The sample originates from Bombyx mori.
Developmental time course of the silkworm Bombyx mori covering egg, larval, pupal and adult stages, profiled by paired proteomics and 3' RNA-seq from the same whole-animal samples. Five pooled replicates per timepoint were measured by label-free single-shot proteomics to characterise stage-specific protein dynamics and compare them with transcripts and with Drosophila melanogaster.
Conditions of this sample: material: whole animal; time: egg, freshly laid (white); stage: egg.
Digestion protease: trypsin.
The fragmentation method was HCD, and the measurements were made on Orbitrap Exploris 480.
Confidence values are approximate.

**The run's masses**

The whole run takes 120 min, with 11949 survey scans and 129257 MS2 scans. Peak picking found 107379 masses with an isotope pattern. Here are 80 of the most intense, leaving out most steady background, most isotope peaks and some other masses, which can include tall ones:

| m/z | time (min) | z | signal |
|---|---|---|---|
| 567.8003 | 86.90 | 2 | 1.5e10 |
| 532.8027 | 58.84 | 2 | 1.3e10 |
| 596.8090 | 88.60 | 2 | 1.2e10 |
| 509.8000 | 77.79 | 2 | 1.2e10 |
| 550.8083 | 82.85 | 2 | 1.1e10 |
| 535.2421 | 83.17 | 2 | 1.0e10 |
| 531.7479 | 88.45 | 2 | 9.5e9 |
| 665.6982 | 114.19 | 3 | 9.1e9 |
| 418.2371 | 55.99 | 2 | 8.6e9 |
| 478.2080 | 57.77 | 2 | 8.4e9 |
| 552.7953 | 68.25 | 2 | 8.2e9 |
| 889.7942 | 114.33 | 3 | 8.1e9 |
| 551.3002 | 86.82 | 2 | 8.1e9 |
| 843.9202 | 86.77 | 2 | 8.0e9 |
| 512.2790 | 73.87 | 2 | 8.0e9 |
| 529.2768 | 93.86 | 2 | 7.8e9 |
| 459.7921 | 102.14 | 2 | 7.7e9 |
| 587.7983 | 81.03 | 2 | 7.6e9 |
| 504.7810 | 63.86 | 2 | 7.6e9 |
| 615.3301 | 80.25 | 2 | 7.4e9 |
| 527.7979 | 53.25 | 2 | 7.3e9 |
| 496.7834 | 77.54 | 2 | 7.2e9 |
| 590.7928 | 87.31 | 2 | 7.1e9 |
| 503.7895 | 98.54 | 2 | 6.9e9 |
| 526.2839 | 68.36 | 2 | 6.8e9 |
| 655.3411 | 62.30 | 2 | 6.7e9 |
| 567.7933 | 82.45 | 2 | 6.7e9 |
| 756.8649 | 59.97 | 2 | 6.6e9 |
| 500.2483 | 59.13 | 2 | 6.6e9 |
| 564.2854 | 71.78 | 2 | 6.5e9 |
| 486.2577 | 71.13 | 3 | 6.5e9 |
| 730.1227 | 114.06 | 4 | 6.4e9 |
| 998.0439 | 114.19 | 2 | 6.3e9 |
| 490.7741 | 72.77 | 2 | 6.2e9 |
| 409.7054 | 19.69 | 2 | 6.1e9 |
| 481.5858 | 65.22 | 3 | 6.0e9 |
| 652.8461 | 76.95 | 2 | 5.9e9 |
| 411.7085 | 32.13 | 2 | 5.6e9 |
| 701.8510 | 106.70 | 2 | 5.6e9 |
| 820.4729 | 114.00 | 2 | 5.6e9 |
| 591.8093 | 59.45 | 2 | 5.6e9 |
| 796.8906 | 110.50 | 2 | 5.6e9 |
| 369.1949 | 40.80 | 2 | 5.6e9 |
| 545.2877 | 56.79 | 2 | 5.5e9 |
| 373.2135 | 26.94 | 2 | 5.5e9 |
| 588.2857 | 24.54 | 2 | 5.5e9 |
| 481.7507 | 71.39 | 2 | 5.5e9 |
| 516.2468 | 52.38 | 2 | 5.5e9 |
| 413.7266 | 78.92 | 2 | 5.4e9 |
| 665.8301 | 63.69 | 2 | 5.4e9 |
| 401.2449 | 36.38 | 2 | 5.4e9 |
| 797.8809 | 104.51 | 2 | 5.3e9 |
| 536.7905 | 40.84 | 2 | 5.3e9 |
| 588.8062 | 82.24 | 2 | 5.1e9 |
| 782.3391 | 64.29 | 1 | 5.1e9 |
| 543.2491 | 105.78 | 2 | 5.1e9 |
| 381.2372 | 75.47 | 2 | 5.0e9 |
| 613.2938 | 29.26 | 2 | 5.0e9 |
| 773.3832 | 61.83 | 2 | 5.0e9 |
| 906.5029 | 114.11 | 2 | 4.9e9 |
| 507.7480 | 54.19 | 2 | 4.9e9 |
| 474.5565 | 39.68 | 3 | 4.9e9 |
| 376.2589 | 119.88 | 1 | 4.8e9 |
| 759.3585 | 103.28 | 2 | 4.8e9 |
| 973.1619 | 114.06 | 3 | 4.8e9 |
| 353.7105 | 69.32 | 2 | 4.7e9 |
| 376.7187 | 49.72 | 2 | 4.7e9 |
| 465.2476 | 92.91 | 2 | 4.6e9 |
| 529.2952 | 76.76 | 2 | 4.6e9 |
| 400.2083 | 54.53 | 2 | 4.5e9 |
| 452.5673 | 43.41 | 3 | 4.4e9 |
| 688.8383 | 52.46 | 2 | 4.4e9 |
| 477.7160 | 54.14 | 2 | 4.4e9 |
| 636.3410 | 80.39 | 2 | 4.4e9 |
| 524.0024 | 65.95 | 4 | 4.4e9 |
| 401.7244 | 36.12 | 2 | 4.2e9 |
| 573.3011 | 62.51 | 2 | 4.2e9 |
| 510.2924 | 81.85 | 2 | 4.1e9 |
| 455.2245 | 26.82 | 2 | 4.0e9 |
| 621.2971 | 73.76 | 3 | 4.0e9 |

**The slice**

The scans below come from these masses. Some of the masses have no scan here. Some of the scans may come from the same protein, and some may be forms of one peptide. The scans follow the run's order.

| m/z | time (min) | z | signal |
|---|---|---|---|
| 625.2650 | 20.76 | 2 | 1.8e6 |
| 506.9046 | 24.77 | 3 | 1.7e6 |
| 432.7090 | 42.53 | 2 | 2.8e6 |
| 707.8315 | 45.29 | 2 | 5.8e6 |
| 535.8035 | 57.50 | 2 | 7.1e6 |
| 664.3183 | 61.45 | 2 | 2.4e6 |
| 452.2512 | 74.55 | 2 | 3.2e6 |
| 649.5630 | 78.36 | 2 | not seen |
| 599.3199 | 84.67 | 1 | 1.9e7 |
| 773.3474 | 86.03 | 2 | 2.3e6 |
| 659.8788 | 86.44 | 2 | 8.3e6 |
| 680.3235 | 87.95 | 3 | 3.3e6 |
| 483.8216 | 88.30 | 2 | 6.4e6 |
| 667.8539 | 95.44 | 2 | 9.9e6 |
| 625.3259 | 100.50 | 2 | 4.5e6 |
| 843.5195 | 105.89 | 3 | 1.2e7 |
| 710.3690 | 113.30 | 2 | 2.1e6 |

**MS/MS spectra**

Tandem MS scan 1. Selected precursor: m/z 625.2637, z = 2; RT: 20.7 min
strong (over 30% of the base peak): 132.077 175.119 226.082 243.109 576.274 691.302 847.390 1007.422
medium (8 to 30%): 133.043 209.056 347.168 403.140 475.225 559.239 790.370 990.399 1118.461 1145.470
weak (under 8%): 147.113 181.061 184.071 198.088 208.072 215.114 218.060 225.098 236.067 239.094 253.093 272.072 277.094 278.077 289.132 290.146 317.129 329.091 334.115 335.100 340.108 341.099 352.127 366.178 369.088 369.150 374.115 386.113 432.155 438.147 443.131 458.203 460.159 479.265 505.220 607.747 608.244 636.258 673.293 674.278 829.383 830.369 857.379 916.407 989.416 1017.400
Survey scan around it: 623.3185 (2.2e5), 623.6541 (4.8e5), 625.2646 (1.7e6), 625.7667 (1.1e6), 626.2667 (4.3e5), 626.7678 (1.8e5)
Best match: NQC[+57.0215]GVDTQGDR [0.99]
Peaks accounted for:
mz,ion
175.119,y1
290.146,y2
347.168,y3
475.225,y4
576.274,y5
691.302,y6
790.370,y7
847.390,y8
1007.422,y9
243.109,b2
403.140,b3
460.159,b4
458.203,y4-NH3
673.293,y6-H2O
674.278,y6-NH3
829.383,y8-H2O
830.369,y8-NH3
989.416,y9-H2O
990.399,y9-NH3
1118.461,y10-NH3
225.098,b2-H2O
226.082,b2-NH3
386.113,b3-NH3
443.131,b4-NH3
215.114,a2
218.060,C[+57.0215]G internal
317.129,C[+57.0215]GV internal
432.155,C[+57.0215]GVD internal
133.043,Imm-C(cam)

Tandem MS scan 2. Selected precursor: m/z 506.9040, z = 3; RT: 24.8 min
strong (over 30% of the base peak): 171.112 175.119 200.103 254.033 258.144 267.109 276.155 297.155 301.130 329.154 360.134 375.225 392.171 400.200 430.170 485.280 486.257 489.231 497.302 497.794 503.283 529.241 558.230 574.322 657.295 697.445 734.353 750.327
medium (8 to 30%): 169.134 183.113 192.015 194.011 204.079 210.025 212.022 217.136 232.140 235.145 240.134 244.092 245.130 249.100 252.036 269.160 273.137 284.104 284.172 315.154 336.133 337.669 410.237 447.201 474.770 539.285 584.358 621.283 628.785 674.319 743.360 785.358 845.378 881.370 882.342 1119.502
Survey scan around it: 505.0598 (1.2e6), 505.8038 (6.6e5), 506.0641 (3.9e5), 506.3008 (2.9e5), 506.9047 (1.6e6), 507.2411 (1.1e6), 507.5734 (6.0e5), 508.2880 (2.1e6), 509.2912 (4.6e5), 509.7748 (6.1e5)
Best match: VYHEQQC[+57.0215]AQVEK [0.99]
Peaks accounted for:
mz,ion
276.155,y2
375.225,y3
503.283,y4
574.322,y5
734.353,y6
1119.502,y9
628.785,y10 2+
400.200,b3
529.241,b4
657.295,b5
329.154,b5 2+
785.358,b6
258.144,y2-H2O
485.280,y4-H2O
486.257,y4-NH3
845.378,y7-NH3
245.130,b2-H2O
235.145,a2
360.134,QC[+57.0215]A internal
430.170,YHE internal
558.230,YHEQ internal

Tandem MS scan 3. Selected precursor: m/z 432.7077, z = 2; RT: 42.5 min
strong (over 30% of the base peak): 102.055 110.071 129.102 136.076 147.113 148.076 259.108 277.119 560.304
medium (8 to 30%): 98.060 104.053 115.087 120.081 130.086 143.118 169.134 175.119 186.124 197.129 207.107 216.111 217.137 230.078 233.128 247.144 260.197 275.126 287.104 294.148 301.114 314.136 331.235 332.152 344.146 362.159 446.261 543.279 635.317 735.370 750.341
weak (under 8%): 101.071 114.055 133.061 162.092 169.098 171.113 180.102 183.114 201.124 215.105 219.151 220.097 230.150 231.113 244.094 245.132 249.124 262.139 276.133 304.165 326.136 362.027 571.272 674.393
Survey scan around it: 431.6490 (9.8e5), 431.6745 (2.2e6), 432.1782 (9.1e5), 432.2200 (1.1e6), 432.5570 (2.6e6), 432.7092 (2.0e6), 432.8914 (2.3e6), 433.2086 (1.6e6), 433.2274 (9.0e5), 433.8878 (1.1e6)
Best match: [+26.0157]-STENIM[+15.9949]K [0.90]
Peaks accounted for:
mz,ion
147.113,y1
294.148,y2
114.055,b1
215.105,b2
344.146,b3
571.272,b5
129.102,y1-H2O
130.086,y1-NH3
230.150,y2-CH4SO
277.119,y2-NH3
326.136,b3-H2O
543.279,a5
102.055,Imm-E
104.053,Imm-M

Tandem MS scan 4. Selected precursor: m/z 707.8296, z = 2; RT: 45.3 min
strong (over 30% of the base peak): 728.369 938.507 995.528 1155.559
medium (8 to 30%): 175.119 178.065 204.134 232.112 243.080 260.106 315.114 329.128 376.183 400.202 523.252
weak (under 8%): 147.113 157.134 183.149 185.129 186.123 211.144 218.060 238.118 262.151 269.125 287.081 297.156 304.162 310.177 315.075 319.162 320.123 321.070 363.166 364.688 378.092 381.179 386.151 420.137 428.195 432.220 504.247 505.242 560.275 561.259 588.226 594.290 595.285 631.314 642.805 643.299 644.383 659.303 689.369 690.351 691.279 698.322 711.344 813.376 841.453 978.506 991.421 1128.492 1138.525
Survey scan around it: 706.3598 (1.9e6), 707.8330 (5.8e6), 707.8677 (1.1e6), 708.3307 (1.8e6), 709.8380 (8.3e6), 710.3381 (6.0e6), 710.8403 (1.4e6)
Best match: VC[+57.0215]C[+57.0215]GPLPAQQER [0.99]
Peaks accounted for:
mz,ion
175.119,y1
304.162,y2
432.220,y3
560.275,y4
631.314,y5
728.369,y6
364.688,y6 2+
841.453,y7
938.507,y8
995.528,y9
1155.559,y10
260.106,b2
420.137,b3
711.344,y6-NH3
978.506,y9-NH3
1138.525,y10-NH3
232.112,a2
183.149,PL-CO internal
211.144,PL internal
218.060,C[+57.0215]G internal
297.156,PAQ internal
315.114,C[+57.0215]GP internal
321.070,C[+57.0215]C[+57.0215] internal
378.092,C[+57.0215]C[+57.0215]G internal
428.195,C[+57.0215]GPL internal

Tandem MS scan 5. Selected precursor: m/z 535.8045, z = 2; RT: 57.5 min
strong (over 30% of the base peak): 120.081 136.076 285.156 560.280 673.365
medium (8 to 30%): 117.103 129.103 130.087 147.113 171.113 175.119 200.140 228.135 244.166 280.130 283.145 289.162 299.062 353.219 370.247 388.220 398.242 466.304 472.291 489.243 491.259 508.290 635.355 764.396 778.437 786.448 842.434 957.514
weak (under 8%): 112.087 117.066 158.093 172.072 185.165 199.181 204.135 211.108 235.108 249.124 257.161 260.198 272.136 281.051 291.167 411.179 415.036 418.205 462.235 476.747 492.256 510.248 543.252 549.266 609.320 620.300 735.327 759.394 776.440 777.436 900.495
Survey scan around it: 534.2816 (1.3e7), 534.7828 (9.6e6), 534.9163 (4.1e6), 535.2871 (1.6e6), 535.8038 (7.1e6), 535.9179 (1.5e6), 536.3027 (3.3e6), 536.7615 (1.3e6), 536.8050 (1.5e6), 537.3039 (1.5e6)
Best match: LGNLIAAENR [0.90]
Peaks accounted for:
mz,ion
175.119,y1
289.162,y2
418.205,y3
489.243,y4
560.280,y5
673.365,y6
786.448,y7
900.495,y8
957.514,y9
171.113,b2
285.156,b3
398.242,b4
158.093,y1-NH3
272.136,y2-NH3
543.252,y5-NH3
257.161,a3
370.247,a4
172.072,GN internal
200.140,NL-CO internal
228.135,NL internal
112.087,Imm-R-NH3
Probably co-isolated: SWHVVMQDESTQR (3+), giving b3 411.179, y4 491.259, b4 510.248, b5 609.320, y5 620.300, y6 735.327

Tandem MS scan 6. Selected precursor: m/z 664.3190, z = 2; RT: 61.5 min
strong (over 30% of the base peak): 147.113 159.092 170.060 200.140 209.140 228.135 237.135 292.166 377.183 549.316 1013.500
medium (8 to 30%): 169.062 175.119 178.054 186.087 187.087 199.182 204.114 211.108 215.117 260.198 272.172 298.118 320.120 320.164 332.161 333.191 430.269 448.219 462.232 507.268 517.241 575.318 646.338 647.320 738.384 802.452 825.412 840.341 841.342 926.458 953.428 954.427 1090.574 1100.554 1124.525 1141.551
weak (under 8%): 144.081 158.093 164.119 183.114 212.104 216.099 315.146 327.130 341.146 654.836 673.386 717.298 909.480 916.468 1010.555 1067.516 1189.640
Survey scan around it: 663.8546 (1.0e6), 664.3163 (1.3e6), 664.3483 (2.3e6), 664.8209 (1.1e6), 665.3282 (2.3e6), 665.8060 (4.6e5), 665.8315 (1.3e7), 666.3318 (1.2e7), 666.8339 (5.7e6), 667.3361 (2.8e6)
Best match: WQSTSYLESAR [0.99]
Peaks accounted for:
mz,ion
175.119,y1
333.191,y3
462.232,y4
575.318,y5
738.384,y6
825.412,y7
926.458,y8
1013.500,y9
1141.551,y10
315.146,b2
158.093,y1-NH3
1124.525,y10-NH3
298.118,b2-NH3
159.092,Imm-W

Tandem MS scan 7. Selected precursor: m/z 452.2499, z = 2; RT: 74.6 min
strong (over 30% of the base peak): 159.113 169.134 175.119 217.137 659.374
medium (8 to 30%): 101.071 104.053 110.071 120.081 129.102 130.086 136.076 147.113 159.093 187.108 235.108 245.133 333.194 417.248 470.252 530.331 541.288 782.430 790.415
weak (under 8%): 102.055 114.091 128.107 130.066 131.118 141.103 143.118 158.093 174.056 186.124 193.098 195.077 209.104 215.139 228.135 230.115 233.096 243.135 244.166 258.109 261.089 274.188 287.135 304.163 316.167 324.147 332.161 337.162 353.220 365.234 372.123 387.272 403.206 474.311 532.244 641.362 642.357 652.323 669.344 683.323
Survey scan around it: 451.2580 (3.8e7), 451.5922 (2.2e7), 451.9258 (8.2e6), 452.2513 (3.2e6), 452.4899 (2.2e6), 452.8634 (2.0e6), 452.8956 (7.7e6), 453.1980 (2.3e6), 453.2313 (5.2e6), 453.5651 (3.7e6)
Best match: LMEILER [0.90]
Peaks accounted for:
mz,ion
175.119,y1
304.163,y2
417.248,y3
530.331,y4
659.374,y5
790.415,y6
245.133,b2
158.093,y1-NH3
287.135,y2-NH3
641.362,y5-H2O
217.137,a2
102.055,Imm-E
104.053,Imm-M
Probably co-isolated: SVQEMLQAHWK (3+), giving y1 147.113, b2 187.108, y2 333.194, y3 470.252, y4 541.288, y5 669.344, y6 782.430

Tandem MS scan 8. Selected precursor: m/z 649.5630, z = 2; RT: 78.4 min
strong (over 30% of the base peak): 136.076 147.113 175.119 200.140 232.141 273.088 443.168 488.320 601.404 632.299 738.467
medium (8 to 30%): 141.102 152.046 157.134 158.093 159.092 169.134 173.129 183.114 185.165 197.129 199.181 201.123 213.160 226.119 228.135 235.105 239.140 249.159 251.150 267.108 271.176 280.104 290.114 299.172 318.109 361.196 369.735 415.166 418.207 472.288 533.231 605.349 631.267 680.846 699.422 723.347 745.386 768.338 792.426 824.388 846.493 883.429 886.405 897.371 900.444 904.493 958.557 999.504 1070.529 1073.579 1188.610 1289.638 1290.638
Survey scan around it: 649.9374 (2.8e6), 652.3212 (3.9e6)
Best match: unknown

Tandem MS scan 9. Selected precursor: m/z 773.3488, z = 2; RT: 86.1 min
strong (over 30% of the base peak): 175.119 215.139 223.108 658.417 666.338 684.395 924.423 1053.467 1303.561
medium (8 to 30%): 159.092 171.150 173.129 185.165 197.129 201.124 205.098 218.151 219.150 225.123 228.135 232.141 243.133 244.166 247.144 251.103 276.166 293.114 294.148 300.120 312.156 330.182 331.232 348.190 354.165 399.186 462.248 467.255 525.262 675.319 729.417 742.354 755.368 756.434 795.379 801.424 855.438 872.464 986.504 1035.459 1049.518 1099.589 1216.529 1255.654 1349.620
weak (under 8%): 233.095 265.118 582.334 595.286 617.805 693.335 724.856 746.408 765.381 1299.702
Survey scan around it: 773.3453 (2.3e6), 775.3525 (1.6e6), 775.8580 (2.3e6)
Best match: EISYEEEGFWTR [0.99]
Peaks accounted for:
mz,ion
175.119,y1
276.166,y2
462.248,y3
666.338,y5
795.379,y6
924.423,y7
1053.467,y8
1216.529,y9
1303.561,y10
243.133,b2
1035.459,y8-H2O
225.123,b2-H2O
312.156,b3-H2O
215.139,a2
173.129,IS-CO internal
201.124,IS internal
205.098,GF internal
223.108,SY-CO internal
251.103,SY internal
265.118,YE-CO internal
293.114,YE internal
159.092,Imm-W
Probably co-isolated: FVTVLNAGENNIVR (2+), giving b2 247.144, b3 348.190, y7 801.424, y8 872.464, y9 986.504, y10 1099.589, y12 1299.702

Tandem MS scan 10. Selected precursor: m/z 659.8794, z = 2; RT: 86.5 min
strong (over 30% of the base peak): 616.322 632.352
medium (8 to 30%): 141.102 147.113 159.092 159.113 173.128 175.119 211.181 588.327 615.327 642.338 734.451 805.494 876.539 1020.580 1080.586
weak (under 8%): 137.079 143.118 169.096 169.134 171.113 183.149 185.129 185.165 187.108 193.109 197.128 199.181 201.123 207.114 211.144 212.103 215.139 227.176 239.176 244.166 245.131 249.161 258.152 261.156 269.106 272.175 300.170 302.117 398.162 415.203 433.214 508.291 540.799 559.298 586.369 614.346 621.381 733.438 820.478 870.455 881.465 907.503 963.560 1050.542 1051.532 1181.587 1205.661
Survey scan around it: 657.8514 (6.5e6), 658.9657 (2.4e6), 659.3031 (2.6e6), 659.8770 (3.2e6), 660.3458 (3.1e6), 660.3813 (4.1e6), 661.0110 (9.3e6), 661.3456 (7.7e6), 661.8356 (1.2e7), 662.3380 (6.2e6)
Best match: IGQGSAALIAYVR [0.99]
Peaks accounted for:
mz,ion
175.119,y1
508.291,y4
621.381,y5
734.451,y6
805.494,y7
876.539,y8
963.560,y9
1020.580,y10
1205.661,y12
171.113,b2
143.118,a2

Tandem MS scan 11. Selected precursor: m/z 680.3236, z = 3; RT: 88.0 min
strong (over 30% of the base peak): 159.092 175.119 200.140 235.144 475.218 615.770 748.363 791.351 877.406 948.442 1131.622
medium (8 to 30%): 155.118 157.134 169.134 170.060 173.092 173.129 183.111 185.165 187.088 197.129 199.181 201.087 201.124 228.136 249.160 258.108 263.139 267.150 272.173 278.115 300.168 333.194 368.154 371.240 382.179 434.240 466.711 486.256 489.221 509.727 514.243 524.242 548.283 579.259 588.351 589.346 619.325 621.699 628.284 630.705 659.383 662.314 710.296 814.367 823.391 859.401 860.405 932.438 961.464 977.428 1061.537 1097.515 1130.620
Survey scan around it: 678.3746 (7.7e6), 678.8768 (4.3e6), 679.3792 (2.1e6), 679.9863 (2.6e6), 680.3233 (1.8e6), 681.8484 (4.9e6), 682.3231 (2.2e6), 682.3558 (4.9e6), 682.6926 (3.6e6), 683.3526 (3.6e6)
Best match: YNVHNYWLAEEANTWK via the M+1 peak [0.99]
Peaks accounted for:
mz,ion
333.194,y2
434.240,y3
548.283,y4
619.325,y5
748.363,y6
877.406,y7
948.442,y8
1061.537,y9
278.115,b2
514.243,b4
628.284,b5
791.351,b6
977.428,b7
489.221,b7 2+
859.401,y7-H2O
159.092,Imm-W
860.405,y7-H2O isotope

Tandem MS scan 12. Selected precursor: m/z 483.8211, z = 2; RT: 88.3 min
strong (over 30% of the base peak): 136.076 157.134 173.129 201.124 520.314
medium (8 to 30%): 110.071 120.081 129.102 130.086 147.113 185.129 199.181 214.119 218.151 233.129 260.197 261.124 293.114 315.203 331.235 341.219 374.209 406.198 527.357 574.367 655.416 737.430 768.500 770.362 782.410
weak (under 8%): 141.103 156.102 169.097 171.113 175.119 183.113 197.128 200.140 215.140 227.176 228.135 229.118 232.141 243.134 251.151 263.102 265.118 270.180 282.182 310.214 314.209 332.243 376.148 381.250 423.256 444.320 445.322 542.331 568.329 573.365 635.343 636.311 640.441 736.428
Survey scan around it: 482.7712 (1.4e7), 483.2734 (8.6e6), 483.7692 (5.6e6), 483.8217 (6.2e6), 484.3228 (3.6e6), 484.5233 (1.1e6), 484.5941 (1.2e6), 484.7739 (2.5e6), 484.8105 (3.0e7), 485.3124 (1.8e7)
Best match: VNIIPVIAK [0.99]
Peaks accounted for:
mz,ion
147.113,y1
218.151,y2
331.235,y3
527.357,y5
640.441,y6
214.119,b2
129.102,y1-H2O
130.086,y1-NH3
200.140,y2-H2O
201.124,y2-NH3
314.209,y3-NH3
520.314,b5-NH3
310.214,IPV internal
341.219,NII internal
381.250,PVIA internal
Probably co-isolated: SLLINLPAK (2+), giving y3 315.203, y5 542.331, y6 655.416, y7 768.500

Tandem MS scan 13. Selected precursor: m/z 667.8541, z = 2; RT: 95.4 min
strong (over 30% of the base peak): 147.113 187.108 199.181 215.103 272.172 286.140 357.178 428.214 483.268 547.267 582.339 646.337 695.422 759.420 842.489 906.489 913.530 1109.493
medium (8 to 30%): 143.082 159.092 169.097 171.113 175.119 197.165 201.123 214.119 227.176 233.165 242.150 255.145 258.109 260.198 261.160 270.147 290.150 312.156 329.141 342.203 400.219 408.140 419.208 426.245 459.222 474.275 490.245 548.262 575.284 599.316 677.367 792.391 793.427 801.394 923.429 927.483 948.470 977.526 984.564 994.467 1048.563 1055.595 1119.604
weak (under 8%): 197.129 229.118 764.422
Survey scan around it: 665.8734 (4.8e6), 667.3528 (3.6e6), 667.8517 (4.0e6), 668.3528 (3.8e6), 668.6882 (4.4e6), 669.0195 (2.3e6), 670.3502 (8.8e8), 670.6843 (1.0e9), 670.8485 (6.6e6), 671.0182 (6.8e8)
Best match: not identified

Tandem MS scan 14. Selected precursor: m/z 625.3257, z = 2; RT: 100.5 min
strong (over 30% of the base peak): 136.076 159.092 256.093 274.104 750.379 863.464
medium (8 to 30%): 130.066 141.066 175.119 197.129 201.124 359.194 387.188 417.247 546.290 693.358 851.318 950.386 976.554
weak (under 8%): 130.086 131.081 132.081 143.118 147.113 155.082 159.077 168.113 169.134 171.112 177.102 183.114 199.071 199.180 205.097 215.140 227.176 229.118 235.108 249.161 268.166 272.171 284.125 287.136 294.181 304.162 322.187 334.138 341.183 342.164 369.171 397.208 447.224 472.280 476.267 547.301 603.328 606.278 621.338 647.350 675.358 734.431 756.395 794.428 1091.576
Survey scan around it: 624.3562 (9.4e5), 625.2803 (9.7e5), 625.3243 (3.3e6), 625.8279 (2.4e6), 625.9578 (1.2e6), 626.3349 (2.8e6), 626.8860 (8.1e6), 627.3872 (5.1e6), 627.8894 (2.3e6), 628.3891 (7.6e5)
Best match: GTDILGFEIRE [0.99]
Peaks accounted for:
mz,ion
304.162,y2
417.247,y3
546.290,y4
693.358,y5
750.379,y6
863.464,y7
976.554,y8
1091.576,y9
159.077,b2
274.104,b3
387.188,b4
287.136,y2-NH3
141.066,b2-H2O
256.093,b3-H2O
131.081,a2
359.194,a4
143.118,LG-CO internal
171.112,LG internal
177.102,GF-CO internal
199.180,IL-CO internal
201.124,DI-CO internal
205.097,GF internal
227.176,IL internal
229.118,DI internal
334.138,GFE internal
447.224,LGFE internal

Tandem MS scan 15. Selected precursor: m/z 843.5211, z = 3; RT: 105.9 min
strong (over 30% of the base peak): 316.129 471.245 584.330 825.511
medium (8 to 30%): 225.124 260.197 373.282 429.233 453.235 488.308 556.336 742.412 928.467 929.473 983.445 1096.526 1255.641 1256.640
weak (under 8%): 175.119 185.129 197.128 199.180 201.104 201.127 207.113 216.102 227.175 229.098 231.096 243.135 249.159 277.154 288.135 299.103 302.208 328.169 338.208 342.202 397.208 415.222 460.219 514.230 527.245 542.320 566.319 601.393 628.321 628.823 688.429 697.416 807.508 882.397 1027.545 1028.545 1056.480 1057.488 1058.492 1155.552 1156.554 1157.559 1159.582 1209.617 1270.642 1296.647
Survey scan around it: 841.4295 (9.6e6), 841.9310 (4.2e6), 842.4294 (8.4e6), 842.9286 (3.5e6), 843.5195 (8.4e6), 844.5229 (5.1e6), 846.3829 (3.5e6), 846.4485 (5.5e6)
Best match: not identified
Part of the spectrum fits: LYNSILTGDYDSAVR (2+), giving y1 175.119, b2 277.154, y8 882.397, y9 983.445, y10 1096.526, y11 1209.617, y12 1296.647

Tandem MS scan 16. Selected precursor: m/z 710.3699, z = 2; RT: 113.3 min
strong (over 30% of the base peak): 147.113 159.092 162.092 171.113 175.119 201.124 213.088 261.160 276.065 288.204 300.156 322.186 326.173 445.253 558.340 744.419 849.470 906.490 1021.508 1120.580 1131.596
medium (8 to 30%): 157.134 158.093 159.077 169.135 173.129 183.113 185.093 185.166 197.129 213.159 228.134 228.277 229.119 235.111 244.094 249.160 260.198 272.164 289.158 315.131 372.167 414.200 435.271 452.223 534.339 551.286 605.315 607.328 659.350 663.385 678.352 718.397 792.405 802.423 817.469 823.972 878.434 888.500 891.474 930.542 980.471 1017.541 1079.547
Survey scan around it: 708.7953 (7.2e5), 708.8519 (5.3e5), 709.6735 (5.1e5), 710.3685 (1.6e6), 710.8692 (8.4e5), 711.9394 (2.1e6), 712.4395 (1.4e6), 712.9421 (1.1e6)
Best match: GLEVDGWEVIFR [0.99]
Peaks accounted for:
mz,ion
175.119,y1
322.186,y2
435.271,y3
534.339,y4
663.385,y5
849.470,y6
906.490,y7
1021.508,y8
1120.580,y9
171.113,b2
300.156,b3
158.093,y1-NH3
272.164,a3
159.092,Imm-W

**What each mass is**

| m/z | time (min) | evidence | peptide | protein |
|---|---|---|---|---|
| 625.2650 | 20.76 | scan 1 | NQC[+57.0215]GVDTQGDR | CLIP domain-containing serine protease (A0A8R2DLP9) |
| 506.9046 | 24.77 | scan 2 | VYHEQQC[+57.0215]AQVEK | Nuclear pore complex protein (A0A8R2AK45) |
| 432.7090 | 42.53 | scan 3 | [+26.0157]-STENIM[+15.9949]K | Septin-type G domain-containing protein (A0A8R2QXI3) |
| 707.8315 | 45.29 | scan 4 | VC[+57.0215]C[+57.0215]GPLPAQQER | CLIP domain-containing serine protease (A0A8R2DLP9) |
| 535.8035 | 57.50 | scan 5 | LGNLIAAENR | Nuclear pore complex protein (A0A8R2AK45) |
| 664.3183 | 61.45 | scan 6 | WQSTSYLESAR | Star (Q8WR50) |
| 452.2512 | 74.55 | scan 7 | LMEILER | Nuclear pore complex protein (A0A8R2AK45) |
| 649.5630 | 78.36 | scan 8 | unknown | - |
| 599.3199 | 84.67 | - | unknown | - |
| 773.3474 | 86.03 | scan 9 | EISYEEEGFWTR | Star (Q8WR50) |
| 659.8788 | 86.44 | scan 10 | IGQGSAALIAYVR | Star (Q8WR50) |
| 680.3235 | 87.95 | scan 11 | YNVHNYWLAEEANTWK via the M+1 peak | Nuclear pore complex protein (A0A8R2AK45) |
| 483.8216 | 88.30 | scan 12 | VNIIPVIAK | Septin-type G domain-containing protein (A0A8R2QXI3) |
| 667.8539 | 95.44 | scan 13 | unknown | - |
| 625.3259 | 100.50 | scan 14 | GTDILGFEIRE | Nuclear pore complex protein (A0A8R2AK45) |
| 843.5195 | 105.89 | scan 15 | unknown | - |
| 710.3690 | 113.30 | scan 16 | GLEVDGWEVIFR | DnaJ-17 (H6VTQ7) |

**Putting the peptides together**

- Scans 1 and 4: 2 peptides of CLIP domain-containing serine protease (A0A8R2DLP9). These scans cover residues 72-83 and 116-126 of its 382 residues.
- Scans 2, 5, 7, 11 and 14: 5 peptides of Nuclear pore complex protein (101743073, A0A8R2AK45). These scans cover residues 110-125, 690-701, 790-799, 810-816 and 828-838 of its 838 residues.
- Scans 3 and 12: 2 peptides of Septin-type G domain-containing protein (A0A8R2QXI3). These scans cover residues 241-247 and 433-441 of its 718 residues.
- Scans 6, 9 and 10: 3 peptides of Star (692676, Q8WR50). These scans cover residues 119-131, 178-188 and 223-234 of its 315 residues.